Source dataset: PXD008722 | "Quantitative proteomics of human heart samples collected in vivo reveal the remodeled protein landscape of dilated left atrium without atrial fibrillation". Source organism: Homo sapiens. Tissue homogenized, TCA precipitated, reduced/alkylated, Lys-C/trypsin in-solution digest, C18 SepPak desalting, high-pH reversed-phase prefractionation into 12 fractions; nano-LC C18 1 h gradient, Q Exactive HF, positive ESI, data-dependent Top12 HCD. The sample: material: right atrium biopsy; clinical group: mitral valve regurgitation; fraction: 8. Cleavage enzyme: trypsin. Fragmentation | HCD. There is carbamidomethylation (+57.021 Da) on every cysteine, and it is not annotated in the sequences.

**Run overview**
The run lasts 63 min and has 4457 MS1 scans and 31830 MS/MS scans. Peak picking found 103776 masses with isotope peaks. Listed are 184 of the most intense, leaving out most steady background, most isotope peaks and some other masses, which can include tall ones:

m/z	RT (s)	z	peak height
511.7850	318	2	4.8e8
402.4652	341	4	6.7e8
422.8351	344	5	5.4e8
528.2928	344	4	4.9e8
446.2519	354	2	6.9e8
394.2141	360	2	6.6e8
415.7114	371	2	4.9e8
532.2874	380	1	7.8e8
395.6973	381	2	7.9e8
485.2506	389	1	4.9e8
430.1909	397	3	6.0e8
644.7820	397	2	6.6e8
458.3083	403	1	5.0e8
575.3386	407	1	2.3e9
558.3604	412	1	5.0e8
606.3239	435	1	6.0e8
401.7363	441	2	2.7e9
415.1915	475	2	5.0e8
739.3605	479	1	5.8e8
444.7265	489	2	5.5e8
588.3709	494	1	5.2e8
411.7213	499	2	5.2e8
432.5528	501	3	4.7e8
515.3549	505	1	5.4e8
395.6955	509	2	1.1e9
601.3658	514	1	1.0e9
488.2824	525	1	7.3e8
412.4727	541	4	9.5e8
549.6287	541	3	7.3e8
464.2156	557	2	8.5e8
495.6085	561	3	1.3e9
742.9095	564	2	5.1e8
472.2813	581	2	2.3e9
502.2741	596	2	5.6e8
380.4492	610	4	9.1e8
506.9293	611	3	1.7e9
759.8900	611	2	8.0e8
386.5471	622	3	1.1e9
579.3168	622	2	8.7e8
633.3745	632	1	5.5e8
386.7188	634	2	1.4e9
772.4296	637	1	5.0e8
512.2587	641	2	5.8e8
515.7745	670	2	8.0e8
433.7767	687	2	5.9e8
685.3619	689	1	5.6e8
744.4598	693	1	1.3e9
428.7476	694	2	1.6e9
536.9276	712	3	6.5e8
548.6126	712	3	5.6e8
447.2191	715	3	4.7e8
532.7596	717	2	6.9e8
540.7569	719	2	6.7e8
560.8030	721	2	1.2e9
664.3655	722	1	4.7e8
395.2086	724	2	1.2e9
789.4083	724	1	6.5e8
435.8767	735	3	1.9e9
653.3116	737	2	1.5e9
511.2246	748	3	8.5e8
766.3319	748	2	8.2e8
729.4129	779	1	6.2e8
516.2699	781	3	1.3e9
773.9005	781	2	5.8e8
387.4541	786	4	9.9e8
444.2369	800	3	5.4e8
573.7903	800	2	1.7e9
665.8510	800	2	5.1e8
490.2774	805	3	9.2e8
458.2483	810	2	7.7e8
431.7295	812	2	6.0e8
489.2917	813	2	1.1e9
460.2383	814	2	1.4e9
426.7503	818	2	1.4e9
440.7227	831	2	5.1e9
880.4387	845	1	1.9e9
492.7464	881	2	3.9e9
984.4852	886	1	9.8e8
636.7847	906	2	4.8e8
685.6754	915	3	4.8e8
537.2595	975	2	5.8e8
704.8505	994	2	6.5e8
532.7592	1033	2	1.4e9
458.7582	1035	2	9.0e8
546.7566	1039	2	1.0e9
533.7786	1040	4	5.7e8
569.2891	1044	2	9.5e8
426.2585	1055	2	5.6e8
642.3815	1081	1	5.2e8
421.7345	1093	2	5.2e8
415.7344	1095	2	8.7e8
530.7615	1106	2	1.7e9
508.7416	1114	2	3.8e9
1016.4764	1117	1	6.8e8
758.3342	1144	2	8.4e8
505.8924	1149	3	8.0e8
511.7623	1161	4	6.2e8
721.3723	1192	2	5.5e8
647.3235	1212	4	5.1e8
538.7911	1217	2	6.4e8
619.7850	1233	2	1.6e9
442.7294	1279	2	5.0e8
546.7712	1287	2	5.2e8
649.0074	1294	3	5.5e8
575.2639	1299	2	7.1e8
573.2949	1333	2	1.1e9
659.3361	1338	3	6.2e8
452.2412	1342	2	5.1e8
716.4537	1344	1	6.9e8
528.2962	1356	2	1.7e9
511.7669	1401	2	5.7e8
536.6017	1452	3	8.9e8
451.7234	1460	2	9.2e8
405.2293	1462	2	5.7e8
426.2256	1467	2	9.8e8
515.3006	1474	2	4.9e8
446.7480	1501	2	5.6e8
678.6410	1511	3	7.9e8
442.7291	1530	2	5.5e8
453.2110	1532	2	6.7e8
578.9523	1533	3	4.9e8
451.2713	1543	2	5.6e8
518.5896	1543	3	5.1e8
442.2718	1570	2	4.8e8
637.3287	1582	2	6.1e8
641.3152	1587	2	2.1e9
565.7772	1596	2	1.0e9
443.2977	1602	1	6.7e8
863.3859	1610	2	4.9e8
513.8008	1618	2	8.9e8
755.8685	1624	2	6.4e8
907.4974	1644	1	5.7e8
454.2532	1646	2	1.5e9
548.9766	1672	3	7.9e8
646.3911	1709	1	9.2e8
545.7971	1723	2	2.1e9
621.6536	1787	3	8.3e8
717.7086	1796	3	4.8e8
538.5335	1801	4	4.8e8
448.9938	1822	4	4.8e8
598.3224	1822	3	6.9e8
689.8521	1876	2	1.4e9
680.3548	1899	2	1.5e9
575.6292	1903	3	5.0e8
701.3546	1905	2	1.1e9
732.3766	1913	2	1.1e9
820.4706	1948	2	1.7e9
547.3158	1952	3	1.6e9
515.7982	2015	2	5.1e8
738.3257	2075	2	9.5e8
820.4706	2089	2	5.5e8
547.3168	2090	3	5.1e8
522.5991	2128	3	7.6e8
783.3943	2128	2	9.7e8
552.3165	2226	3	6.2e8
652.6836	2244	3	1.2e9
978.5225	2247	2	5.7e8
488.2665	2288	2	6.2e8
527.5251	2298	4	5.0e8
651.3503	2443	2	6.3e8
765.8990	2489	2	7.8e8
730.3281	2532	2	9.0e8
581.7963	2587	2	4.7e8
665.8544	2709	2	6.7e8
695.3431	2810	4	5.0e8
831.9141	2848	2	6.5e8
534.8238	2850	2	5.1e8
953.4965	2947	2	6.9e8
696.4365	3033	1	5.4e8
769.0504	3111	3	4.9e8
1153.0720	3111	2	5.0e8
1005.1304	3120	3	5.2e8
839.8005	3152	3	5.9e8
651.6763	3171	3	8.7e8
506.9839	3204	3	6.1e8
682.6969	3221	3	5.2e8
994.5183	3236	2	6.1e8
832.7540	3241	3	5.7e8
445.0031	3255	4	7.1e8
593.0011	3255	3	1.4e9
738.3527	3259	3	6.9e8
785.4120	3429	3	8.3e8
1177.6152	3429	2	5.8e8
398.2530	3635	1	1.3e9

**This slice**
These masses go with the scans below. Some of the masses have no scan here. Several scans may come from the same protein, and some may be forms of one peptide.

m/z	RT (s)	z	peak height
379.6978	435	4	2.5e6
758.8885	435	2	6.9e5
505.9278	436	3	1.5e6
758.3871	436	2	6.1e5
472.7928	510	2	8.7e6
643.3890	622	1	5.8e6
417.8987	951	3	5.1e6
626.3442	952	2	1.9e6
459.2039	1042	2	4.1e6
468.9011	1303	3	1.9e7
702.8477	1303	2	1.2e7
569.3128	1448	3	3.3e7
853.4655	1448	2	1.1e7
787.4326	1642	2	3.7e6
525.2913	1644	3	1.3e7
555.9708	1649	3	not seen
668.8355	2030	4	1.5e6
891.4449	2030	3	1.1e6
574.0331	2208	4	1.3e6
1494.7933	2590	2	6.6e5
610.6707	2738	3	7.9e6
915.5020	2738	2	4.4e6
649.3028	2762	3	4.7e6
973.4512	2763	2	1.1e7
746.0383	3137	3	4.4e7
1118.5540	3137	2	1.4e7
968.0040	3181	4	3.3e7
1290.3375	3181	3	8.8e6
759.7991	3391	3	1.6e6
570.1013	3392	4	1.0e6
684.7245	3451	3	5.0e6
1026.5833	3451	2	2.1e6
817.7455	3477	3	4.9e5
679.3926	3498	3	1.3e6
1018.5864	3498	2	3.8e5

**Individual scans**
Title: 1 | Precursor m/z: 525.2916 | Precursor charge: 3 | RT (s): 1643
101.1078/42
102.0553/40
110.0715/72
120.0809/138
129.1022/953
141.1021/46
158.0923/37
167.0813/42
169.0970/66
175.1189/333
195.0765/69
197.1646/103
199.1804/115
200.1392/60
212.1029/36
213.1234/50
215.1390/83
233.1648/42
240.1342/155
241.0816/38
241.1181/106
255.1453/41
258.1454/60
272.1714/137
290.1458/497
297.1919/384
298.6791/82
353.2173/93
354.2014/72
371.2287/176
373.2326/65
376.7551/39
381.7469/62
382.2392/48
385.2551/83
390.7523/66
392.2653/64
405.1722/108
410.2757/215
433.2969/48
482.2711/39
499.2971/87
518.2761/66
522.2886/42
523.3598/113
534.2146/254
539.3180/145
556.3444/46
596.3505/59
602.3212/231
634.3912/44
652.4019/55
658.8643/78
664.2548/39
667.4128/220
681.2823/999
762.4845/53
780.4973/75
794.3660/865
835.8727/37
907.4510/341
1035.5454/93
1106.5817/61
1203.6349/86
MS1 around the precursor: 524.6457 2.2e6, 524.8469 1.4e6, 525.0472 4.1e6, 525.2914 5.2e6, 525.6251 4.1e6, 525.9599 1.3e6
Fragment matches:
175.1189: y1
290.1458: y2
405.1722: y3
534.2146: y4
681.2823: y5
794.3660: y6
907.4510: y7
1035.5454: y8
518.2761: y8++
1106.5817: y9
1203.6349: y10
602.3212: y10++
658.8643: y11++
258.1454: b2
371.2287: b3
539.3180: b5
667.4128: b6
780.4973: b7
390.7523: b7++
158.0923: y1-NH3
664.2548: y5-NH3
240.1342: b2-H2O
241.1181: b2-NH3
353.2173: b3-H2O
354.2014: b3-NH3
522.2886: b5-NH3
762.4845: b7-H2O
381.7469: b7-H2O++
382.2392: b7-NH3++
101.1078: a1
141.1021: internal PA-CO
169.0970: internal PA
200.1392: internal AK
297.1919: internal PAK
410.2757: internal IPAK
523.3598: internal PAKII
102.0553: E immonium
120.0809: F immonium
Best hit: KEIPAKIIFEDDR
Probability correct: 99%
Source protein: Adenosine 5'-monophosphoramidase HINT1 (HINT1, P49773)

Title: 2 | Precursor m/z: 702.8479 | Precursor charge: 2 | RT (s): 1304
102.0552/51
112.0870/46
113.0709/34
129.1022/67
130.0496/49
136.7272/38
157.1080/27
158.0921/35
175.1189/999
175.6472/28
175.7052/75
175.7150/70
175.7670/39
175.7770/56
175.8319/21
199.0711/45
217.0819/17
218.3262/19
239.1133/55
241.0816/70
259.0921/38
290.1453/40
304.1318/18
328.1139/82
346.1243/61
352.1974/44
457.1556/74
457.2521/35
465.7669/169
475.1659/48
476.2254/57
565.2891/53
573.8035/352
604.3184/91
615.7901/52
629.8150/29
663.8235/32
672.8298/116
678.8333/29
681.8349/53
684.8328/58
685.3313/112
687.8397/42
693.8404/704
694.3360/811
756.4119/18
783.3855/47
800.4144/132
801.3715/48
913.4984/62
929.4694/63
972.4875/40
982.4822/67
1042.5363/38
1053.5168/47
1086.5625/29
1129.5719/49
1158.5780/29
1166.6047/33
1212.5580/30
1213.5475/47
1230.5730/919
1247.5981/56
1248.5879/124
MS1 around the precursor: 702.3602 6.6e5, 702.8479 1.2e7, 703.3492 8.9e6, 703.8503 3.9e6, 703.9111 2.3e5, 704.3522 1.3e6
Fragment matches:
175.1189: y1
290.1453: y2
476.2254: y3
604.3184: y4
465.7669: y7++
573.8035: y9++
130.0496: b1
259.0921: b2
346.1243: b3
475.1659: b4
801.3715: b7
929.4694: b8
1230.5730: b10
615.7901: b10++
157.1080: y1-H2O
158.0921: y1-NH3
800.4144: y6-NH3
913.4984: y7-NH3
457.2521: y7-NH3++
1042.5363: y8-NH3
1129.5719: y9-NH3
565.2891: y9-NH3++
629.8150: y10-NH3++
241.0816: b2-H2O
328.1139: b3-H2O
457.1556: b4-H2O
1212.5580: b10-H2O
1213.5475: b10-NH3
102.0552: a1
693.8404: precursor-H2O++
694.3360: precursor-NH3++
199.0711: internal ES-H2O
217.0819: internal ES
112.0870: R-NH3 immonium
Best hit: (ac)-SESELGRKWDR
Probability correct: 99%
Source protein: MICOS complex subunit MIC10 (MICOS10, Q5TGZ0)

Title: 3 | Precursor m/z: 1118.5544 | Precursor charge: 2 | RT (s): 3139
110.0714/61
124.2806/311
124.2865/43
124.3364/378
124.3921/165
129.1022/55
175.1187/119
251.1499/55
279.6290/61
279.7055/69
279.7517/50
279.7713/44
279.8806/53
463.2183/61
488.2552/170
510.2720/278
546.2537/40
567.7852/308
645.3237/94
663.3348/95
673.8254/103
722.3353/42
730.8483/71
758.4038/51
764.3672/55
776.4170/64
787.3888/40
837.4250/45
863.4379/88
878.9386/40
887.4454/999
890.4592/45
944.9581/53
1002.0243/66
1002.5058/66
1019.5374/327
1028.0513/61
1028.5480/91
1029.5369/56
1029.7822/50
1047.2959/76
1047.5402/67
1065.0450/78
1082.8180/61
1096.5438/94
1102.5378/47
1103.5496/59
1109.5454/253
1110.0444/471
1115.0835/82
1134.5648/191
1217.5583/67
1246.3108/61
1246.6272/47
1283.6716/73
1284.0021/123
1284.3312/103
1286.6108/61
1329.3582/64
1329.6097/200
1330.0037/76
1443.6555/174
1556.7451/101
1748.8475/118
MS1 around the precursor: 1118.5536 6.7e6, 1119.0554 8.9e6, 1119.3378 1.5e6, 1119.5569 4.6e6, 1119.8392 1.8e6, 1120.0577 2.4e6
Fragment matches:
175.1187: y1
488.2552: y5
764.3672: y7
863.4379: y8
1019.5374: y9
1134.5648: y10
567.7852: y10++
673.8254: y12++
730.8483: y13++
787.3888: y14++
887.4454: y16++
944.9581: y17++
463.2183: b4
663.3348: b6
776.4170: b7
890.4592: b8
1102.5378: b10
1217.5583: b11
1748.8475: b15
1002.5058: y9-NH3
1329.6097: y12-NH3
1443.6555: y13-NH3
722.3353: y13-NH3++
1556.7451: y14-NH3
878.9386: y16-NH3++
546.2537: b5-H2O
645.3237: b6-H2O
758.4038: b7-H2O
1109.5454: precursor-H2O++
1110.0444: precursor-NH3++
1103.5496: b10 isotope
Best hit: FSLDTVINPDDRVFEQGGAR
Probability correct: 99%
Source protein: Iron-sulfur cluster assembly 2 homolog, mitochondrial (ISCA2, Q86U28)

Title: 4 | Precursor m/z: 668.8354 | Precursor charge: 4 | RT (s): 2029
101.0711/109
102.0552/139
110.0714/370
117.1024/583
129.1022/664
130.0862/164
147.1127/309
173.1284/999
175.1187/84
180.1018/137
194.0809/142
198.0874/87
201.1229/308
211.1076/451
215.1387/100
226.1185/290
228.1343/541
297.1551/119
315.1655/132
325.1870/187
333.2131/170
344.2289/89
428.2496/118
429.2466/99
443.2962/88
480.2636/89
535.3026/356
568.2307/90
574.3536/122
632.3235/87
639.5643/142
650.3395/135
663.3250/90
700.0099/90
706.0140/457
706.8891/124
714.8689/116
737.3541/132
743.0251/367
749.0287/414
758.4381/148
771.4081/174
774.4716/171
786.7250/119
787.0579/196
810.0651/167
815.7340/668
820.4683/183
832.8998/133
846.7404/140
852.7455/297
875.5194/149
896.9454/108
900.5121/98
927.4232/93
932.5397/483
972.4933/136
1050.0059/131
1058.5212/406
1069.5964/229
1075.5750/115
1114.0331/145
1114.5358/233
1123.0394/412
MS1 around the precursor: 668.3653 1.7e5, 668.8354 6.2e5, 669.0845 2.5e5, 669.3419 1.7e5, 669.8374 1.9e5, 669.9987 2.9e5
Fragment matches:
147.1127: y1
333.2131: y3
574.3536: y5
774.4716: y7
875.5194: y8
932.5397: y9
1069.5964: y10
535.3026: y10++
714.8689: y13++
771.4081: y14++
972.4933: y17++
1058.5212: y19++
706.0140: y19+++
1123.0394: y20++
749.0287: y20+++
786.7250: y21+++
815.7340: y22+++
228.1343: b2
315.1655: b3
428.2496: b4
129.1022: y1-H2O
130.0862: y1-NH3
1114.0331: y20-H2O++
1114.5358: y20-NH3++
211.1076: b2-NH3
297.1551: b3-H2O
173.1284: internal SI-CO
201.1229: internal SI
101.0711: Q immonium
102.0552: E immonium
110.0714: H immonium
787.0579: y21+++ isotope
Best hit: VQSIEGDNCKIETEHGTSILQSVK
Probability correct: 99%
Source protein: Protein FAM185A (FAM185A, Q8N0U4)

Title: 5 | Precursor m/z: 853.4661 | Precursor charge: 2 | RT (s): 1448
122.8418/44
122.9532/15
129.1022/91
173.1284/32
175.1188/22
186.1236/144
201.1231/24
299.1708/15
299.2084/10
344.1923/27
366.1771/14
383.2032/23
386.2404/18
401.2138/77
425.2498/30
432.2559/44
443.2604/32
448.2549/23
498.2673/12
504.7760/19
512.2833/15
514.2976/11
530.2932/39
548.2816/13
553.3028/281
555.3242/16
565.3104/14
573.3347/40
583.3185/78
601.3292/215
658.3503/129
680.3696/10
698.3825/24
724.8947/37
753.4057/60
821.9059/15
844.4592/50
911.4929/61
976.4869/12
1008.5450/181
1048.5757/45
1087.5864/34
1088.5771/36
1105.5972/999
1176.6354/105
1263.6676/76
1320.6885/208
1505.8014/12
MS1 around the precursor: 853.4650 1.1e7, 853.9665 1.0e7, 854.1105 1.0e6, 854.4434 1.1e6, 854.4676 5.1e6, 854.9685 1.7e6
Fragment matches:
175.1188: y1
432.2559: y4
658.3503: y6
911.4929: y9
1008.5450: y10
504.7760: y10++
1105.5972: y11
553.3028: y11++
1176.6354: y12
1263.6676: y13
1320.6885: y14
724.8947: y15++
1505.8014: y16
753.4057: y16++
201.1231: b2
386.2404: b4
443.2604: b5
530.2932: b6
601.3292: b7
698.3825: b8
1048.5757: b12
1087.5864: y11-H2O
1088.5771: y11-NH3
425.2498: b5-H2O
512.2833: b6-H2O
583.3185: b7-H2O
680.3696: b8-H2O
173.1284: a2
573.3347: a7
844.4592: precursor-H2O++
186.1236: internal GK
299.2084: internal LGK
344.1923: internal KGSA
448.2549: internal PPGPV
Best hit: SLGKGSAPPGPVPEGSIR
Probability correct: 99%
Source protein: Glutathione S-transferase omega-1 (GSTO1, P78417)

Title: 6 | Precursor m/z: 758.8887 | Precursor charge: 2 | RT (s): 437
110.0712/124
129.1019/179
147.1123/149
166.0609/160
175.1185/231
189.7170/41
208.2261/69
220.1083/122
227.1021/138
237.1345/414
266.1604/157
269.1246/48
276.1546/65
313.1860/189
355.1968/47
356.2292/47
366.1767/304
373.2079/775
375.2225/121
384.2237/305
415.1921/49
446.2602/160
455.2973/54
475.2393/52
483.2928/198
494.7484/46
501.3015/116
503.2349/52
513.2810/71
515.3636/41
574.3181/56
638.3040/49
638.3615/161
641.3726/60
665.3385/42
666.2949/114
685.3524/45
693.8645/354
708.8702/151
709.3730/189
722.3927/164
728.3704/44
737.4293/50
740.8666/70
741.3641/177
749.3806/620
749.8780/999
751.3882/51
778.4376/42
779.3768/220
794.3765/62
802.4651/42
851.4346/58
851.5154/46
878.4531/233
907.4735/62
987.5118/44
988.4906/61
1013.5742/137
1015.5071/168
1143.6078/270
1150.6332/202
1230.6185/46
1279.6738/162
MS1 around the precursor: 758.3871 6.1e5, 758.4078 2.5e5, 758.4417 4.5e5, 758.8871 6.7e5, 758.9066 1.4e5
Fragment matches:
175.1185: y1
722.3927: y6
851.4346: y7
988.4906: y8
494.7484: y8++
1230.6185: y10
693.8645: y11++
415.1921: b3
665.3385: b5
794.3765: b6
685.3524: y11-NH3++
269.1246: b2-NH3
749.3806: precursor-H2O++
749.8780: precursor-NH3++
110.0712: H immonium
Best hit: ERELHEAYKNAR with an M+1 precursor
Probability correct: 99%
Source protein: LIM and calponin homology domains-containing protein 1 (LIMCH1, Q9UPQ0)

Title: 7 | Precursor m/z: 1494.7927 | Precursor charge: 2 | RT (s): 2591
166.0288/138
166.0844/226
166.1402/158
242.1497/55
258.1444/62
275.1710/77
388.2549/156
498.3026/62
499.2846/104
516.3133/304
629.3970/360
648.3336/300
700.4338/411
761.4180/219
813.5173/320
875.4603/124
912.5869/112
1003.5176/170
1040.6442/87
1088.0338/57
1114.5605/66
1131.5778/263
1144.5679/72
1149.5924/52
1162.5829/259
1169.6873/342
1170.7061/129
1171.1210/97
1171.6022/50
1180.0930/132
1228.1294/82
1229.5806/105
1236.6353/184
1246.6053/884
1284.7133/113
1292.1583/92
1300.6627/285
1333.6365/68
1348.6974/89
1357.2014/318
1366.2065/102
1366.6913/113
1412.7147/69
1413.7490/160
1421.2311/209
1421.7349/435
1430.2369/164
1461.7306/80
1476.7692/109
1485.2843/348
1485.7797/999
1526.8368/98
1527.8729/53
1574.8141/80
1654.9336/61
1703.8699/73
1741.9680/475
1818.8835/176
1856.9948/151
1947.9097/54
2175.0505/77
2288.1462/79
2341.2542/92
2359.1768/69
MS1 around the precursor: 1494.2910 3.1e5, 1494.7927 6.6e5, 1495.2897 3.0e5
Fragment matches: none made
Best hit: no peptide assigned

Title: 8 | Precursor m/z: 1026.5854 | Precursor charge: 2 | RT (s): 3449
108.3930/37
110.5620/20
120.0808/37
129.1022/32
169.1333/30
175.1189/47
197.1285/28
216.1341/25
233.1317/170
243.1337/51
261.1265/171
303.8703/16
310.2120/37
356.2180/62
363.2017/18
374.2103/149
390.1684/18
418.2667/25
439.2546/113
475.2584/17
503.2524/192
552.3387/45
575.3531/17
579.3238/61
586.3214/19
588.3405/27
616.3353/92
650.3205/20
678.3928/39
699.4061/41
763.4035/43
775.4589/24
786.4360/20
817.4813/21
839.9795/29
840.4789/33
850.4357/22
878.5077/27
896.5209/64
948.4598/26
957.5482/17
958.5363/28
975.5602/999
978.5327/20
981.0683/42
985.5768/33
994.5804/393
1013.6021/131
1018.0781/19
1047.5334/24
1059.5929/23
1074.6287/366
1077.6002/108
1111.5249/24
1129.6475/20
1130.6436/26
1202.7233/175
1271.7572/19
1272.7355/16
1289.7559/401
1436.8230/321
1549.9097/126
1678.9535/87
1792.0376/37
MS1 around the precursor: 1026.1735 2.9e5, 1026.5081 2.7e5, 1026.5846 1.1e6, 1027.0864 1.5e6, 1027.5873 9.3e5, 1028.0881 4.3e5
Fragment matches:
175.1189: y1
579.3238: y5
678.3928: y6
878.5077: y8
975.5602: y9
1074.6287: y10
1202.7233: y11
1289.7559: y12
1436.8230: y13
1549.9097: y14
775.4589: y14++
1678.9535: y15
839.9795: y15++
1792.0376: y16
896.5209: y16++
261.1265: b2
374.2103: b3
503.2524: b4
616.3353: b5
763.4035: b6
850.4357: b7
978.5327: b8
1077.6002: b9
957.5482: y9-H2O
958.5363: y9-NH3
1272.7355: y12-NH3
197.1285: b2-CH4SO
310.2120: b3-CH4SO
439.2546: b4-CH4SO
552.3387: b5-CH4SO
699.4061: b6-CH4SO
786.4360: b7-CH4SO
1013.6021: b9-CH4SO
1059.5929: b9-H2O
233.1317: a2
475.2584: a4
588.3405: a5
994.5804: precursor-CH4SO++
216.1341: internal SK
243.1337: internal LE
356.2180: internal ILE
363.2017: internal FSK
120.0808: F immonium
840.4789: y15++ isotope
Best hit: M(ox)ILELFSKVPSLVGSFIR
Probability correct: 99%
Source protein: Glutathione S-transferase omega-1 (GSTO1, P78417)

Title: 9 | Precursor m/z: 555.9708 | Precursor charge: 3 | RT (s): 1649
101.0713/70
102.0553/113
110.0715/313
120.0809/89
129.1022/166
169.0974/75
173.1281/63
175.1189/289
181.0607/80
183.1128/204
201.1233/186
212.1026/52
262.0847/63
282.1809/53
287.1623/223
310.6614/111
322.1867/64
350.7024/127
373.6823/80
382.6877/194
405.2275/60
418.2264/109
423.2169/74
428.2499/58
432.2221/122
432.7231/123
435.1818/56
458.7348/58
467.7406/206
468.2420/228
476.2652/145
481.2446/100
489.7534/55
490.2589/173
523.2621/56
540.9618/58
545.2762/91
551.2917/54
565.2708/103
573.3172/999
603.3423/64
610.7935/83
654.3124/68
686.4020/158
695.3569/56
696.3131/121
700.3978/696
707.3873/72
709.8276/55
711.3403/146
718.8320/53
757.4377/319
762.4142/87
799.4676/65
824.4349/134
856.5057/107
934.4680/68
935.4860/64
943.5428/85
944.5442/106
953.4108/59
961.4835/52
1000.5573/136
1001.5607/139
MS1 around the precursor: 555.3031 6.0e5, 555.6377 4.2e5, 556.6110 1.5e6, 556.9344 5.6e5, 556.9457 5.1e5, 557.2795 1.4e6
Fragment matches: none made
Best hit: no confident match

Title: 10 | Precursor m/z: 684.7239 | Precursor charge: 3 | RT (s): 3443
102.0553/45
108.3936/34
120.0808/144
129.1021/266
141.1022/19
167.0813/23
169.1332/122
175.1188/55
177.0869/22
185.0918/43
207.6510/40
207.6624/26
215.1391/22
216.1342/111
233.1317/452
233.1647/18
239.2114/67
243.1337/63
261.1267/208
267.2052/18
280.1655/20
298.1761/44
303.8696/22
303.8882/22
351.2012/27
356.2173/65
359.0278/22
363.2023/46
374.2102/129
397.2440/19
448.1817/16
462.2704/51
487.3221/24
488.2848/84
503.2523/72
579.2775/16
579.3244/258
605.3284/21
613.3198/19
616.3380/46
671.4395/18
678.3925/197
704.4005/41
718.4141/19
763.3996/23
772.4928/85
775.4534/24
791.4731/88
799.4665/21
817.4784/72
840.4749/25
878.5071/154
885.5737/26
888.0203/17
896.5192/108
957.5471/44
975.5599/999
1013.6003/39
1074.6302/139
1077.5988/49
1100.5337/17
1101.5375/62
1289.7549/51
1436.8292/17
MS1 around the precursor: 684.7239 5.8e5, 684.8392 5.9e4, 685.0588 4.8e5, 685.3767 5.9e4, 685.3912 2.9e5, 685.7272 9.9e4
The same neutral mass as scan 8, in a different charge state and at about the same time. The peaks in common include that scan's y6, y8, y9, y10, y12, y13, y14++ and y16++.
Fragment matches:
175.1188: y1
579.3244: y5
678.3925: y6
791.4731: y7
878.5071: y8
975.5599: y9
488.2848: y9++
1074.6302: y10
1289.7549: y12
1436.8292: y13
775.4534: y14++
896.5192: y16++
261.1267: b2
374.2102: b3
503.2523: b4
616.3380: b5
763.3996: b6
1077.5988: b9
957.5471: y9-H2O
1013.6003: b9-CH4SO
233.1317: a2
167.0813: internal PS-H2O
185.0918: internal PS
215.1391: internal LE-CO
216.1342: internal SK
243.1337: internal LE
280.1655: internal PSL-H2O
298.1761: internal PSL
356.2173: internal ILE
363.2023: internal FSK
397.2440: internal VPSL
462.2704: internal FSKV
102.0553: E immonium
120.0808: F immonium
Best hit: M(ox)ILELFSKVPSLVGSFIR
Probability correct: 99%
Source protein: Glutathione S-transferase omega-1 (GSTO1, P78417)

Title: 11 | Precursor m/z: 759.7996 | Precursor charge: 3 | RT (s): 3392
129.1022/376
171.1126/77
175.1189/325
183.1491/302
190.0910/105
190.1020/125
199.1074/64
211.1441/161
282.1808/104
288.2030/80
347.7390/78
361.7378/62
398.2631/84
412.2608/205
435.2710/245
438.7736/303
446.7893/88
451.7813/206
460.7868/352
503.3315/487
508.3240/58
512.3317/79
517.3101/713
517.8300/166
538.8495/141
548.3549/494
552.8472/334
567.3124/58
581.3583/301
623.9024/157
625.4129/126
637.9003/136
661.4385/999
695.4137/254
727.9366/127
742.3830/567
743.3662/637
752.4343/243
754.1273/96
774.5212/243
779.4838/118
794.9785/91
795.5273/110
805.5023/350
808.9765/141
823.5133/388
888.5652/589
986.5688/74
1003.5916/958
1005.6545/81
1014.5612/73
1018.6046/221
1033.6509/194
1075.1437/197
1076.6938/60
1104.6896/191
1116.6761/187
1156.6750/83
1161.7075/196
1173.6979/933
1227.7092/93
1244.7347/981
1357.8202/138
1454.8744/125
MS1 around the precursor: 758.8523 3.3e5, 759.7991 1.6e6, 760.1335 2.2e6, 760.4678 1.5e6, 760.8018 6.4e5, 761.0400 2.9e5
Fragment matches:
175.1189: y1
288.2030: y2
435.2710: y3
548.3549: y4
661.4385: y5
774.5212: y6
888.5652: y7
1003.5916: y8
1116.6761: y9
1173.6979: y10
1244.7347: y11
1357.8202: y12
1454.8744: y13
727.9366: y13++
1018.6046: y18++
1075.1437: y19++
512.3317: b4
625.4129: b5
361.7378: b6++
823.5133: b7
412.2608: b7++
460.7868: b8++
1033.6509: b9
1104.6896: b10
552.8472: b10++
1161.7075: b11
581.3583: b11++
637.9003: b12++
695.4137: b13++
752.4343: b14++
808.9765: b15++
986.5688: y8-NH3
1156.6750: y10-NH3
1227.7092: y11-NH3
805.5023: b7-H2O
451.7813: b8-H2O++
508.3240: b9-H2O++
1005.6545: a9
1076.6938: a10
754.1273: precursor-NH3+++
171.1126: internal GL
183.1491: internal LP-CO
199.1074: internal PT
211.1441: internal LP
282.1808: internal PIA
567.3124: internal PIAGLD
Best hit: KINRLPTPIAGLDNIILFLR
Probability correct: 99%
Source protein: LIM and calponin homology domains-containing protein 1 (LIMCH1, Q9UPQ0)

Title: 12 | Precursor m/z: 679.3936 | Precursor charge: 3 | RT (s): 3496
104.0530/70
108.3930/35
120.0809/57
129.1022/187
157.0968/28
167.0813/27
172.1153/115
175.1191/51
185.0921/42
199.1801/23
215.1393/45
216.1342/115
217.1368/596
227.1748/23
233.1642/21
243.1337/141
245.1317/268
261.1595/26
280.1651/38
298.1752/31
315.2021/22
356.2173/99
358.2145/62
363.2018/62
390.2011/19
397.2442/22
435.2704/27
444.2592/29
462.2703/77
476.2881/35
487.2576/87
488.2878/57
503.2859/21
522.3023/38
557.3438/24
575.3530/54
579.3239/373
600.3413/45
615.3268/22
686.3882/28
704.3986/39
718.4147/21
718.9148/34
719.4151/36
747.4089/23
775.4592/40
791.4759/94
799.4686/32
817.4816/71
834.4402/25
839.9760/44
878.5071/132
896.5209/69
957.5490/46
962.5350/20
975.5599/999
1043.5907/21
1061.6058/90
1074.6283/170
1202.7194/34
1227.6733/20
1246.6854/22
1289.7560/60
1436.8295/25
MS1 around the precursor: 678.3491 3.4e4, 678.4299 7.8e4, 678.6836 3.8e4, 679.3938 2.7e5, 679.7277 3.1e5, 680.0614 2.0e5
Relative to scan 10, the neutral mass is about 15.99 Da lighter. Shared peaks include that scan's y8, y9, y9++, y10, y12, y13, y14++ and y16++. Shifted by that mass: that scan's b2 to 245.1317, b3 to 358.2145, b4 to 487.2576, b5 to 600.3413, b6 to 747.4089.
Fragment matches:
175.1191: y1
435.2704: y3
522.3023: y4
579.3239: y5
791.4759: y7
878.5071: y8
975.5599: y9
488.2878: y9++
1074.6283: y10
1202.7194: y11
1289.7560: y12
1436.8295: y13
718.9148: y13++
775.4592: y14++
839.9760: y15++
896.5209: y16++
245.1317: b2
358.2145: b3
487.2576: b4
600.3413: b5
747.4089: b6
834.4402: b7
962.5350: b8
1061.6058: b9
957.5490: y9-H2O
1043.5907: b9-H2O
1227.6733: b11-H2O
217.1368: a2
719.4151: a6
129.1022: internal VG-CO
157.0968: internal VG
167.0813: internal PS-H2O
185.0921: internal PS
199.1801: internal IL-CO
215.1393: internal LE-CO
216.1342: internal SK
227.1748: internal IL
233.1642: internal LF-CO
243.1337: internal LE
261.1595: internal LF
280.1651: internal PSL-H2O
298.1752: internal PSL
315.2021: internal SKV
356.2173: internal ILE
363.2018: internal FSK
390.2011: internal ELF
397.2442: internal VPSL
462.2703: internal FSKV
476.2881: internal LFSK
503.2859: internal LELF
104.0530: M immonium
120.0809: F immonium
Best hit: MILELFSKVPSLVGSFIR
Probability correct: 99%
Source protein: Glutathione S-transferase omega-1 (GSTO1, P78417)

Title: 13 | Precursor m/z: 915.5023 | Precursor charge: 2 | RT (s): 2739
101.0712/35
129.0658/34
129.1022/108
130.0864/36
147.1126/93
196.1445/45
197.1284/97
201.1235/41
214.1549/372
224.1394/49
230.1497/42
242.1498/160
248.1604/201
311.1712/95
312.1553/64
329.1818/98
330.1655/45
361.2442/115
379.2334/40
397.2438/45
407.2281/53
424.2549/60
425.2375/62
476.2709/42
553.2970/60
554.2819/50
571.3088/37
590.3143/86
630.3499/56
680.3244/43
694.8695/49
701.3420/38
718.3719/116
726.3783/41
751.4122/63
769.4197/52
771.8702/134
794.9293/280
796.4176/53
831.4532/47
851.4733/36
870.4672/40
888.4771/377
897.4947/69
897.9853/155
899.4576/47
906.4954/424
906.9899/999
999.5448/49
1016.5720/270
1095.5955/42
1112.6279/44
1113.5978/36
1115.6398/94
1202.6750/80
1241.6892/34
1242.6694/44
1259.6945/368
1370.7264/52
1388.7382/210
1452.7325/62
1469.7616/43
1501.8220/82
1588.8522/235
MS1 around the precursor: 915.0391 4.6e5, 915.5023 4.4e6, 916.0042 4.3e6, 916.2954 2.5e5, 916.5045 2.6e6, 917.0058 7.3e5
Fragment matches:
147.1126: y1
248.1604: y2
361.2442: y3
476.2709: y4
590.3143: y5
718.3719: y6
831.4532: y7
888.4771: y8
1016.5720: y9
1115.6398: y10
1202.6750: y11
1259.6945: y12
630.3499: y12++
1388.7382: y13
694.8695: y13++
1501.8220: y14
751.4122: y14++
1588.8522: y15
794.9293: y15++
851.4733: y16++
242.1498: b2
329.1818: b3
571.3088: b5
999.5448: b10
1112.6279: b11
1469.7616: b14
129.1022: y1-H2O
130.0864: y1-NH3
230.1497: y2-H2O
701.3420: y6-NH3
870.4672: y8-H2O
1241.6892: y12-H2O
1242.6694: y12-NH3
1370.7264: y13-H2O
224.1394: b2-H2O
311.1712: b3-H2O
312.1553: b3-NH3
424.2549: b4-H2O
425.2375: b4-NH3
553.2970: b5-H2O
554.2819: b5-NH3
796.4176: b8-H2O
1095.5955: b11-NH3
1452.7325: b14-NH3
726.3783: b14-H2O++
101.0712: a1
214.1549: a2
906.4954: precursor-H2O++
906.9899: precursor-NH3++
201.1235: internal IS
330.1655: internal SLE
Best hit: QISLEGSVKGIQNDLTK
Probability correct: 99%
Source protein: Caveolae-associated protein 2 (CAVIN2, O95810)

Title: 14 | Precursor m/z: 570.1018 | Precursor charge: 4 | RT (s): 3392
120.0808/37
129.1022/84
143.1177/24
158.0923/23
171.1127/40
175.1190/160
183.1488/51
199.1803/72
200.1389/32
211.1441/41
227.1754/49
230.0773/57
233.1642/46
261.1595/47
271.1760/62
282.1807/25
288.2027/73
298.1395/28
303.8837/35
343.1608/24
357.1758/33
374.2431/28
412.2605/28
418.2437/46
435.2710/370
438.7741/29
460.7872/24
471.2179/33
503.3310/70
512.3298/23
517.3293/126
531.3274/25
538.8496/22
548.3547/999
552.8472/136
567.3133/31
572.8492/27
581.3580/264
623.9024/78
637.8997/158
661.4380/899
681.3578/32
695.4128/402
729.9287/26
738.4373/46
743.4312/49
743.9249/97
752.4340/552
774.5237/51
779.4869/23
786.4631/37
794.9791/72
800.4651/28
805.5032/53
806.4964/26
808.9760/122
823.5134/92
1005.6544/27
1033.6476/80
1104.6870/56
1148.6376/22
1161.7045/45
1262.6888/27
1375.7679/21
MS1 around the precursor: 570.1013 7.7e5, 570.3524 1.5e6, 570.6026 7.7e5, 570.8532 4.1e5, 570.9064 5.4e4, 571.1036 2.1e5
Same neutral mass as scan 11, in a different charge state and at about the same time. Shared peaks include that scan's b14++, b15++, y1, y2, y3, y4, y5 and y6.
Fragment matches:
175.1190: y1
288.2027: y2
435.2710: y3
548.3547: y4
661.4380: y5
774.5237: y6
512.3298: b4
823.5134: b7
412.2605: b7++
460.7872: b8++
1033.6476: b9
517.3293: b9++
1104.6870: b10
552.8472: b10++
1161.7045: b11
581.3580: b11++
637.8997: b12++
695.4128: b13++
752.4340: b14++
808.9760: b15++
158.0923: y1-NH3
271.1760: y2-NH3
418.2437: y3-NH3
531.3274: y4-NH3
805.5032: b7-H2O
572.8492: b11-NH3++
743.4312: b14-H2O++
743.9249: b14-NH3++
800.4651: b15-NH3++
1005.6544: a9
143.1177: internal GL-CO
171.1127: internal GL
183.1488: internal LP-CO
199.1803: internal II-CO
211.1441: internal LP
227.1754: internal II
230.0773: internal DN
233.1642: internal LF-CO
261.1595: internal LF
282.1807: internal PIA
343.1608: internal LDN
357.1758: internal AGLD
374.2431: internal ILF
567.3133: internal PIAGLD
120.0808: F immonium
Best hit: KINRLPTPIAGLDNIILFLR
Probability correct: 99%
Source protein: LIM and calponin homology domains-containing protein 1 (LIMCH1, Q9UPQ0)

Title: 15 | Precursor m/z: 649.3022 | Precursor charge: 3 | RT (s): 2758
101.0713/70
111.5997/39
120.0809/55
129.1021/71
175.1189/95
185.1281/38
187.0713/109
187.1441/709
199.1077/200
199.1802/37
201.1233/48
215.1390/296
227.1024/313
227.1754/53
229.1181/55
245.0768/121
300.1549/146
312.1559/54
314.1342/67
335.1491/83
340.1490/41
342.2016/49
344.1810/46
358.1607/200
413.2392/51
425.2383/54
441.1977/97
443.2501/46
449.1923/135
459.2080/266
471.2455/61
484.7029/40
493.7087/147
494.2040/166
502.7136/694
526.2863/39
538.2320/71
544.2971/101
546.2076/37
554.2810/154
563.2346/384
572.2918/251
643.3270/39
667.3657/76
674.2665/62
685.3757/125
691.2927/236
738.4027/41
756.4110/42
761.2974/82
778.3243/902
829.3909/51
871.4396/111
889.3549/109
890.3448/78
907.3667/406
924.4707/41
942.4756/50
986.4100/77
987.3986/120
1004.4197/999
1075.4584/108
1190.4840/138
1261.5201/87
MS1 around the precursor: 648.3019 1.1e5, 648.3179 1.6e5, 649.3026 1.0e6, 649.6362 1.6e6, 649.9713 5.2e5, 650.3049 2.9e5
Fragment matches:
175.1189: y1
335.1491: y2
449.1923: y3
563.2346: y4
691.2927: y5
778.3243: y6
907.3667: y7
1004.4197: y8
502.7136: y8++
1075.4584: y9
538.2320: y9++
1190.4840: y10
1261.5201: y11
215.1390: b2
344.1810: b3
459.2080: b4
572.2918: b5
685.3757: b6
756.4110: b7
871.4396: b8
942.4756: b9
546.2076: y4-NH3
674.2665: y5-NH3
761.2974: y6-NH3
889.3549: y7-H2O
890.3448: y7-NH3
986.4100: y8-H2O
987.3986: y8-NH3
493.7087: y8-H2O++
494.2040: y8-NH3++
441.1977: b4-H2O
554.2810: b5-H2O
667.3657: b6-H2O
738.4027: b7-H2O
924.4707: b9-H2O
187.1441: a2
544.2971: a5
185.1281: internal LA
187.0713: internal AD
199.1077: internal PE-CO
199.1802: internal IL-CO
201.1233: internal DI-CO
227.1024: internal PE
227.1754: internal IL
229.1181: internal DI
245.0768: internal ED
300.1549: internal LAD
314.1342: internal PES
340.1490: internal LED-H2O
342.2016: internal DIL
358.1607: internal LED
413.2392: internal DILA
471.2455: internal LEDI
101.0713: Q immonium
Best hit: TLEDILADAPESQNNCR
Probability correct: 99%
Source protein: Stimulator of interferon genes protein (STING1, Q86WV6)

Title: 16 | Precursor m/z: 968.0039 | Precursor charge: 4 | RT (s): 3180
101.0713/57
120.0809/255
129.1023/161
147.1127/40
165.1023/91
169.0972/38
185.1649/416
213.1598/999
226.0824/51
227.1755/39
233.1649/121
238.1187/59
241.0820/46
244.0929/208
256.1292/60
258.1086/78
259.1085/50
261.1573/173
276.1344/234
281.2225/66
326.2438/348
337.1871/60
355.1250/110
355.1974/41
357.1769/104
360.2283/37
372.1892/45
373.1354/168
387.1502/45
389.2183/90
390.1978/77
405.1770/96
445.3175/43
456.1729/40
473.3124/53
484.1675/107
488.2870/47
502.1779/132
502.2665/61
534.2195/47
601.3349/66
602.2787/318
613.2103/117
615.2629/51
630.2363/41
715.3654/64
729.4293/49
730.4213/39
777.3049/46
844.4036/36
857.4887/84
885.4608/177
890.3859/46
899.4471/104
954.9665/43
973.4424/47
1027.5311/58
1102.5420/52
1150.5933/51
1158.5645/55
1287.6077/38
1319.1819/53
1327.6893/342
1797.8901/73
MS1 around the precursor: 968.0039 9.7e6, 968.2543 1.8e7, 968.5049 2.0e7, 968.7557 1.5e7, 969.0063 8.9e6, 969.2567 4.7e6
Fragment matches:
147.1127: y1
261.1573: y2
390.1978: y3
602.2787: y5
715.3654: y6
844.4036: y7
973.4424: y8
1158.5645: y10
1287.6077: y11
1797.8901: y17
899.4471: y17++
1027.5311: y19++
1150.5933: y21++
1327.6893: y25++
885.4608: y25+++
213.1598: b2
326.2438: b3
473.3124: b4
1102.5420: b9
129.1023: y1-H2O
372.1892: y3-H2O
954.9665: y18-NH3++
1319.1819: y25-NH3++
185.1649: a2
445.3175: a4
169.0972: internal PA
226.0824: internal EN-H2O
227.1755: internal LI
238.1187: internal PAS-H2O
244.0929: internal EN
256.1292: internal PAS
258.1086: internal QE
276.1344: internal FQ
355.1250: internal EEN-H2O
355.1974: internal PASV
357.1769: internal NEI
373.1354: internal EEN
387.1502: internal QEE
389.2183: internal IFQ
405.1770: internal FQE
456.1729: internal PDEN
502.1779: internal EENE
502.2665: internal PASVF
534.2195: internal FQEE
601.3349: internal PASVFV
101.0713: Q immonium
120.0809: F immonium
Best hit: VLIFQEENEIPASVFVKQPVSGAVEGKEELPDENK
Probability correct: 99%
Source protein: Caveolae-associated protein 2 (CAVIN2, O95810)

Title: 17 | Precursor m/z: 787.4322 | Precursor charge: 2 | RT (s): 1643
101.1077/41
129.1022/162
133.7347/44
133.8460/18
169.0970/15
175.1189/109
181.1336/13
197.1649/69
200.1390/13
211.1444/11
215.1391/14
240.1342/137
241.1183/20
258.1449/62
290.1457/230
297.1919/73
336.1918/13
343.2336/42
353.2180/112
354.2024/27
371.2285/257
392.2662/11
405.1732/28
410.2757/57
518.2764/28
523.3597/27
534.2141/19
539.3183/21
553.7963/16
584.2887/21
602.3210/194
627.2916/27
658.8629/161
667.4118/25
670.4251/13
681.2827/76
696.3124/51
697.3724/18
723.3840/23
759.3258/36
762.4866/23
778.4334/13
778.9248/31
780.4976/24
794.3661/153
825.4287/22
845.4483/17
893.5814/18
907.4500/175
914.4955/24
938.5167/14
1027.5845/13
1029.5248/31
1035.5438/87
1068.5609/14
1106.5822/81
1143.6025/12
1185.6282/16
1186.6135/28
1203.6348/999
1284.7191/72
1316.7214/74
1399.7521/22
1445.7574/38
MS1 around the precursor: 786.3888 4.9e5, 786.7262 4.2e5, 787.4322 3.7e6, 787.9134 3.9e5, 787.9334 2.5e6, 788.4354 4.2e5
The same neutral mass as scan 1, in a different charge state and at about the same time. Shared peaks include that scan's y6, y7, y8, y8++, y9, y10, y10++ and y11++.
Fragment matches:
175.1189: y1
290.1457: y2
405.1732: y3
534.2141: y4
681.2827: y5
794.3661: y6
907.4500: y7
1035.5438: y8
518.2764: y8++
1106.5822: y9
553.7963: y9++
1203.6348: y10
602.3210: y10++
1316.7214: y11
658.8629: y11++
1445.7574: y12
723.3840: y12++
258.1449: b2
371.2285: b3
539.3183: b5
667.4118: b6
780.4976: b7
893.5814: b8
1284.7191: b11
1399.7521: b12
1185.6282: y10-H2O
1186.6135: y10-NH3
240.1342: b2-H2O
241.1183: b2-NH3
353.2180: b3-H2O
354.2024: b3-NH3
762.4866: b7-H2O
101.1077: a1
343.2336: a3
778.4334: precursor-H2O++
778.9248: precursor-NH3++
169.0970: internal PA
200.1390: internal AK
211.1444: internal IP
297.1919: internal PAK
410.2757: internal IPAK
523.3597: internal PAKII
670.4251: internal PAKIIF
Best hit: KEIPAKIIFEDDR
Probability correct: 99%
Source protein: Adenosine 5'-monophosphoramidase HINT1 (HINT1, P49773)

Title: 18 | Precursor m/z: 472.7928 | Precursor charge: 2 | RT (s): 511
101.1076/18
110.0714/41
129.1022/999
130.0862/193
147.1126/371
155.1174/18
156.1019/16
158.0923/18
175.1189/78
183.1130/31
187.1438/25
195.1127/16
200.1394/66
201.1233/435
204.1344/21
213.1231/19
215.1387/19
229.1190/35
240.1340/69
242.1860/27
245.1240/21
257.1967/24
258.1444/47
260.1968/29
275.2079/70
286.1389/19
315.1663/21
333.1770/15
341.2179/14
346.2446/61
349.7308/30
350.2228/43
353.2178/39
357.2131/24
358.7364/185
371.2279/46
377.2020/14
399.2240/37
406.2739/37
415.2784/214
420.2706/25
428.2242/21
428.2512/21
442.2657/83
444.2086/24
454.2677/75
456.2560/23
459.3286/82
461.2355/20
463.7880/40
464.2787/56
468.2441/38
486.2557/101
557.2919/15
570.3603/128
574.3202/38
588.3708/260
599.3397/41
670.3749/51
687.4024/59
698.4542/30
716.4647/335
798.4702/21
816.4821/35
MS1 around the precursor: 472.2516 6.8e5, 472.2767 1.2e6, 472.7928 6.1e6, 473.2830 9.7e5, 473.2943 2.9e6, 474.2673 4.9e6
Fragment matches:
147.1126: y1
275.2079: y2
346.2446: y3
459.3286: y4
588.3708: y5
716.4647: y6
358.7364: y6++
415.2784: y7++
229.1190: b2
357.2131: b3
486.2557: b4
599.3397: b5
670.3749: b6
798.4702: b7
129.1022: y1-H2O
130.0862: y1-NH3
257.1967: y2-H2O
570.3603: y5-H2O
698.4542: y6-H2O
349.7308: y6-H2O++
350.2228: y6-NH3++
406.2739: y7-H2O++
468.2441: b4-H2O
201.1233: a2
463.7880: precursor-H2O++
464.2787: precursor-NH3++
200.1394: internal AK
240.1340: internal KE-H2O
242.1860: internal IK
258.1444: internal KE
353.2178: internal IKE-H2O
371.2279: internal IKE
442.2657: internal KEIA
101.1076: K immonium
Best hit: DIKEIAKK
Probability correct: 99%
Source protein: Adenosine kinase (ADK, P55263)

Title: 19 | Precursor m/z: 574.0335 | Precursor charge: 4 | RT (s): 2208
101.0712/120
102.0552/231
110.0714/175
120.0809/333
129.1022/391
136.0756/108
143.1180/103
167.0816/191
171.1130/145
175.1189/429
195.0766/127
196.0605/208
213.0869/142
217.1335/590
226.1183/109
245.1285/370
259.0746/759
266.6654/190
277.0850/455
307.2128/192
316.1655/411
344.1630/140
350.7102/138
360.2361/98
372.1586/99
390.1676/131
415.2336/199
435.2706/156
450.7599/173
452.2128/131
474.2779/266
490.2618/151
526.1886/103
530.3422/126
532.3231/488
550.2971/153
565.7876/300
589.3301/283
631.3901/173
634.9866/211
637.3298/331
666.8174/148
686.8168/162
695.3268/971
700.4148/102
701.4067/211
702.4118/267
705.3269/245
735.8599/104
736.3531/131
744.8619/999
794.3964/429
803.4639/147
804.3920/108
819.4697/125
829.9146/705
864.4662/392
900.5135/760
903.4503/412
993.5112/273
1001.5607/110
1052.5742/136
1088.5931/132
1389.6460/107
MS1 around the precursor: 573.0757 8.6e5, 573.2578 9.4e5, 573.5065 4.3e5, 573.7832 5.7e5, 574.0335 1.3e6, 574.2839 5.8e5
Fragment matches:
175.1189: y1
360.2361: y3
474.2779: y4
701.4067: y6
864.4662: y7
993.5112: y8
565.7876: y9++
666.8174: y11++
1389.6460: y12
695.3268: y12++
744.8619: y13++
794.3964: y14++
829.9146: y15++
634.9866: y17+++
277.0850: b2
390.1676: b3
705.3269: b6
804.3920: b7
686.8168: y12-NH3++
735.8599: y13-H2O++
736.3531: y13-NH3++
213.0869: b2-CH4SO
259.0746: b2-H2O
372.1586: b3-H2O
102.0552: a1
143.1180: internal AV-CO
171.1130: internal AV
217.1335: internal PF-CO
245.1285: internal PF
316.1655: internal PFA
415.2336: internal PFAV
101.0712: Q immonium
110.0714: H immonium
120.0809: F immonium
136.0756: Y immonium
702.4118: y6 isotope
Best hit: EM(ox)IPFAVVGSDHEYQVNGKR with an M+1 precursor
Probability correct: 99%
Source protein: Isoform 5 of Septin-9 (SEPTIN9, Q9UHD8-5) (or a close relative)

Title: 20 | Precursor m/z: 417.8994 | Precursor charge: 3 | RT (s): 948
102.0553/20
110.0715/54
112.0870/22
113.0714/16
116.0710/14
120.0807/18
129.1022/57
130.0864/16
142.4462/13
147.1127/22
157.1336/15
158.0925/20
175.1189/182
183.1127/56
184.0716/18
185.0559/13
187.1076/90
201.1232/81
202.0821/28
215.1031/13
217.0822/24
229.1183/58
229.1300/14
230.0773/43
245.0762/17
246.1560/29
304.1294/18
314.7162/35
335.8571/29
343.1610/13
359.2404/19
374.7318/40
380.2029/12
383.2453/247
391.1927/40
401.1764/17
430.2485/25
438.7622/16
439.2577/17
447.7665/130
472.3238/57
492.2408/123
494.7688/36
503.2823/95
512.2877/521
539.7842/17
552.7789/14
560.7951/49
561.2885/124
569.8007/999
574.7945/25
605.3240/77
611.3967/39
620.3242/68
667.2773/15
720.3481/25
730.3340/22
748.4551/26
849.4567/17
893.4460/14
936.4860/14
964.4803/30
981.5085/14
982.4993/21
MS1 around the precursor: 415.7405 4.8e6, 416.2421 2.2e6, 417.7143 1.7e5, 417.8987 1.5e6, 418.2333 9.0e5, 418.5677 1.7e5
Fragment matches:
175.1189: y1
246.1560: y2
359.2404: y3
472.3238: y4
314.7162: y5++
383.2453: y6++
447.7665: y7++
512.2877: y8++
569.8007: y9++
380.2029: y9+++
229.1183: b2
893.4460: b7
158.0925: y1-NH3
229.1300: y2-NH3
611.3967: y5-NH3
748.4551: y6-NH3
374.7318: y6-NH3++
438.7622: y7-H2O++
439.2577: y7-NH3++
503.2823: y8-H2O++
560.7951: y9-H2O++
561.2885: y9-NH3++
494.7688: b8-H2O++
201.1232: a2
217.0822: internal DE-CO
245.0762: internal DE
102.0553: E immonium
110.0715: H immonium
112.0870: R-NH3 immonium
Best hit: LDEEHRLIAR
Probability correct: 99%
Source protein: Dystrobrevin alpha (DTNA, Q9Y4J8) (or a close relative)

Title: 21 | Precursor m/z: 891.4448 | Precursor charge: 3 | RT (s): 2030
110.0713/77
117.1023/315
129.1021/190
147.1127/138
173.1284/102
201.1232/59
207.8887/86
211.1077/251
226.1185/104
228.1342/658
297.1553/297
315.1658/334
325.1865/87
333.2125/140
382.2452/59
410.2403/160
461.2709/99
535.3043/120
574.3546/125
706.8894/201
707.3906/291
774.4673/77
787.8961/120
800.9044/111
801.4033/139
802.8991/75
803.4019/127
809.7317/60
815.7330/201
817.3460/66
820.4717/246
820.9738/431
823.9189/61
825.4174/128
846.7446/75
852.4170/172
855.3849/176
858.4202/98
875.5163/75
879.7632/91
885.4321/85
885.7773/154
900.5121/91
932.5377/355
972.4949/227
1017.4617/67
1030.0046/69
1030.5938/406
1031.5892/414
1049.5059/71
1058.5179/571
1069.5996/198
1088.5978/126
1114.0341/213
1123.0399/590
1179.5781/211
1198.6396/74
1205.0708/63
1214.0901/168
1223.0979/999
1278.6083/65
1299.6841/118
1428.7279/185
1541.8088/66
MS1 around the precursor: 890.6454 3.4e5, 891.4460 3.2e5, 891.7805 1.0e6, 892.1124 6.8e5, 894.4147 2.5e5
The same neutral mass as scan 4, at another charge and at about the same time. The peaks in common include that scan's y8, y9, y10, y10++, y17++, y19++, y20++ and y22+++.
Fragment matches:
147.1127: y1
333.2125: y3
461.2709: y4
574.3546: y5
774.4673: y7
875.5163: y8
932.5377: y9
1069.5996: y10
535.3043: y10++
1198.6396: y11
1299.6841: y12
1428.7279: y13
1541.8088: y14
972.4949: y17++
1030.0046: y18++
1058.5179: y19++
1123.0399: y20++
1179.5781: y21++
1223.0979: y22++
815.7330: y22+++
858.4202: y23+++
228.1342: b2
315.1658: b3
129.1021: y1-H2O
1049.5059: y19-H2O++
1114.0341: y20-H2O++
1278.6083: y23-NH3++
211.1077: b2-NH3
297.1553: b3-H2O
410.2403: b4-H2O
1205.0708: b22-H2O++
885.4321: precursor-H2O+++
173.1284: internal SI-CO
201.1232: internal SI
110.0713: H immonium
Best hit: VQSIEGDNCKIETEHGTSILQSVK
Probability correct: 99%
Source protein: Protein FAM185A (FAM185A, Q8N0U4)

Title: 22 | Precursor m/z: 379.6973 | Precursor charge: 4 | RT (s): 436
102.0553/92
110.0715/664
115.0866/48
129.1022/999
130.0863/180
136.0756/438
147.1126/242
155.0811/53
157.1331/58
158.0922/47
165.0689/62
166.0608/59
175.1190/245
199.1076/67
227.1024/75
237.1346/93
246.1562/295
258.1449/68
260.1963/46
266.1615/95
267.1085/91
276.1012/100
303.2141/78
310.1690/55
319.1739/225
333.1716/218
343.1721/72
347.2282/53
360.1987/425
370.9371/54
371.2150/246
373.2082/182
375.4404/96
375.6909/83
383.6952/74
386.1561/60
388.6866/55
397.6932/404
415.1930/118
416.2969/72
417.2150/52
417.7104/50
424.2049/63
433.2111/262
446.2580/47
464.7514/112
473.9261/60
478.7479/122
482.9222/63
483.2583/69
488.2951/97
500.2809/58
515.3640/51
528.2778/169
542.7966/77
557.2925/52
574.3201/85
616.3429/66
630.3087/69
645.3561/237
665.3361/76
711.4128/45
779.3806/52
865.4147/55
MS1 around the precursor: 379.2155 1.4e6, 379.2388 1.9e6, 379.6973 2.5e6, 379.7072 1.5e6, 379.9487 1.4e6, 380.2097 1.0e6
Fragment matches:
175.1190: y1
246.1562: y2
360.1987: y3
488.2951: y4
415.1930: b3
528.2778: b4
665.3361: b5
333.1716: b5++
397.6932: b6++
865.4147: b7
433.2111: b7++
158.0922: y1-NH3
343.1721: y3-NH3
417.2150: y7-H2O++
417.7104: y7-NH3++
388.6866: b6-H2O++
102.0553: a1
500.2809: a4
375.4404: precursor-NH3++++
267.1085: internal HE
110.0715: H immonium
136.0756: Y immonium
375.6909: precursor-NH3++++ isotope
Best hit: ERELHEAYKNAR
Probability correct: 99%
Source protein: LIM and calponin homology domains-containing protein 1 (LIMCH1, Q9UPQ0)

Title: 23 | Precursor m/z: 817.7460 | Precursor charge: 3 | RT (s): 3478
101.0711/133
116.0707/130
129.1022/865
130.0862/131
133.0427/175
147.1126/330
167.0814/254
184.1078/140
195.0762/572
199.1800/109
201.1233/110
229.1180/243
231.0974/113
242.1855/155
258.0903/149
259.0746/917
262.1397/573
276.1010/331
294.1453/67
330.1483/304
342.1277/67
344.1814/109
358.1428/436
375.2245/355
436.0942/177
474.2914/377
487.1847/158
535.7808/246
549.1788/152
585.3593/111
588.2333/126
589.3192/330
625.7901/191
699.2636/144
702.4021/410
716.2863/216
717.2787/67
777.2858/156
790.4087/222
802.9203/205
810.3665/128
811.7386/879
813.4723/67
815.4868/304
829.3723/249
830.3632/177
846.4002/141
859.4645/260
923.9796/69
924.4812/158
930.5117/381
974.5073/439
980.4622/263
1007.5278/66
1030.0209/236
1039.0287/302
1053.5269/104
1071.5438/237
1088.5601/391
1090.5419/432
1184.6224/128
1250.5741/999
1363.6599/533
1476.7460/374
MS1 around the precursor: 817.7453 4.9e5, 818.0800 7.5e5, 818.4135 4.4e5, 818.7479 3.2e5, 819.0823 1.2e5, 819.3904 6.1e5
Fragment matches:
147.1126: y1
262.1397: y2
375.2245: y3
474.2914: y4
589.3192: y5
702.4021: y6
815.4868: y7
930.5117: y8
1090.5419: y9
1250.5741: y10
625.7901: y10++
1363.6599: y11
1476.7460: y12
802.9203: y13++
859.4645: y14++
923.9796: y15++
974.5073: y16++
1039.0287: y17++
276.1010: b2
1088.5601: b9
129.1022: y1-H2O
130.0862: y1-NH3
1030.0209: y17-H2O++
258.0903: b2-H2O
259.0746: b2-NH3
358.1428: b3-NH3
487.1847: b4-NH3
588.2333: b5-NH3
716.2863: b6-H2O
717.2787: b6-NH3
829.3723: b7-H2O
830.3632: b7-NH3
1071.5438: b9-NH3
535.7808: b9-H2O++
1184.6224: b10-NH3
980.4622: b16-H2O++
101.0711: a1
811.7386: precursor-H2O+++
201.1233: internal VE-CO
229.1180: internal VE
231.0974: internal ET
242.1855: internal LK
344.1814: internal TEL
436.0942: internal CCD
549.1788: internal ICCD
133.0427: C(cam) immonium
Best hit: QM(ox)VETELKLICCDILDVLDK
Probability correct: 99%
Source protein: 14-3-3 protein epsilon (YWHAE, P62258)

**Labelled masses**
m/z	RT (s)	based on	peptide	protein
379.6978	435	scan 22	ERELHEAYKNAR	LIMCH1
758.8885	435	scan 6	ERELHEAYKNAR with an M+1 precursor	LIMCH1
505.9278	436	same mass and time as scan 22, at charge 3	ERELHEAYKNAR	LIMCH1
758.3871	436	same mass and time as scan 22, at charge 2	ERELHEAYKNAR	LIMCH1
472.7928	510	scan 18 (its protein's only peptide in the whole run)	DIKEIAKK	ADK (rests on one peptide)
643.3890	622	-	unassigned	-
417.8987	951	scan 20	LDEEHRLIAR	DTNA (or a close relative)
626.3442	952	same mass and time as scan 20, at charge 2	LDEEHRLIAR	DTNA (or a close relative)
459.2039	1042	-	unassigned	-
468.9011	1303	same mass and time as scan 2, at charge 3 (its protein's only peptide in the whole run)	(ac)-SESELGRKWDR	MICOS10 (rests on one peptide)
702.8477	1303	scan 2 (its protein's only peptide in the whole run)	(ac)-SESELGRKWDR	MICOS10 (rests on one peptide)
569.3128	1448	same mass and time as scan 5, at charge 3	SLGKGSAPPGPVPEGSIR	GSTO1
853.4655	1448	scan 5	SLGKGSAPPGPVPEGSIR	GSTO1
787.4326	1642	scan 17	KEIPAKIIFEDDR	HINT1
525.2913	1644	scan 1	KEIPAKIIFEDDR	HINT1
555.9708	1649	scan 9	unassigned	-
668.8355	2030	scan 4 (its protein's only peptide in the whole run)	VQSIEGDNCKIETEHGTSILQSVK	FAM185A (rests on one peptide)
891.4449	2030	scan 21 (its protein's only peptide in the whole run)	VQSIEGDNCKIETEHGTSILQSVK	FAM185A (rests on one peptide)
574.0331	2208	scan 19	EM(ox)IPFAVVGSDHEYQVNGKR with an M+1 precursor	SEPTIN9 (or a close relative)
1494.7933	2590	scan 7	unassigned	-
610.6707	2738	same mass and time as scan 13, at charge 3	QISLEGSVKGIQNDLTK	CAVIN2
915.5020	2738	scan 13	QISLEGSVKGIQNDLTK	CAVIN2
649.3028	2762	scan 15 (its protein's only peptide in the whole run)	TLEDILADAPESQNNCR	STING1 (rests on one peptide)
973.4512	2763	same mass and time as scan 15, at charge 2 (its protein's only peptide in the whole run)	TLEDILADAPESQNNCR	STING1 (rests on one peptide)
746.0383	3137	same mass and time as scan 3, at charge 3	FSLDTVINPDDRVFEQGGAR	ISCA2
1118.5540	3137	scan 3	FSLDTVINPDDRVFEQGGAR	ISCA2
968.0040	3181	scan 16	VLIFQEENEIPASVFVKQPVSGAVEGKEELPDENK	CAVIN2
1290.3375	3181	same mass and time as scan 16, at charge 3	VLIFQEENEIPASVFVKQPVSGAVEGKEELPDENK	CAVIN2
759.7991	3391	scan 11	KINRLPTPIAGLDNIILFLR	LIMCH1
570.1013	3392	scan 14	KINRLPTPIAGLDNIILFLR	LIMCH1
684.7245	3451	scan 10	M(ox)ILELFSKVPSLVGSFIR	GSTO1
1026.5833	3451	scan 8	M(ox)ILELFSKVPSLVGSFIR	GSTO1
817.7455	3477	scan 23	QM(ox)VETELKLICCDILDVLDK	YWHAE
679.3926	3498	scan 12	MILELFSKVPSLVGSFIR	GSTO1
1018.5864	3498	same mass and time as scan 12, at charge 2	MILELFSKVPSLVGSFIR	GSTO1

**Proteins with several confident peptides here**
- Scans 5, 8, 10 and 12: 2 peptides of Glutathione S-transferase omega-1 (GSTO1, P78417). These scans cover residues 8-25 and 115-132 of its 241 residues.
- Scans 6, 11, 14 and 22: 2 peptides of LIM and calponin homology domains-containing protein 1 (LIMCH1, Q9UPQ0). These scans cover residues 68-87 and 423-434 of its 1083 residues.
- Scans 13 and 16: 2 peptides of Caveolae-associated protein 2 (CAVIN2, O95810). These scans cover residues 83-99 and 157-191 of its 425 residues.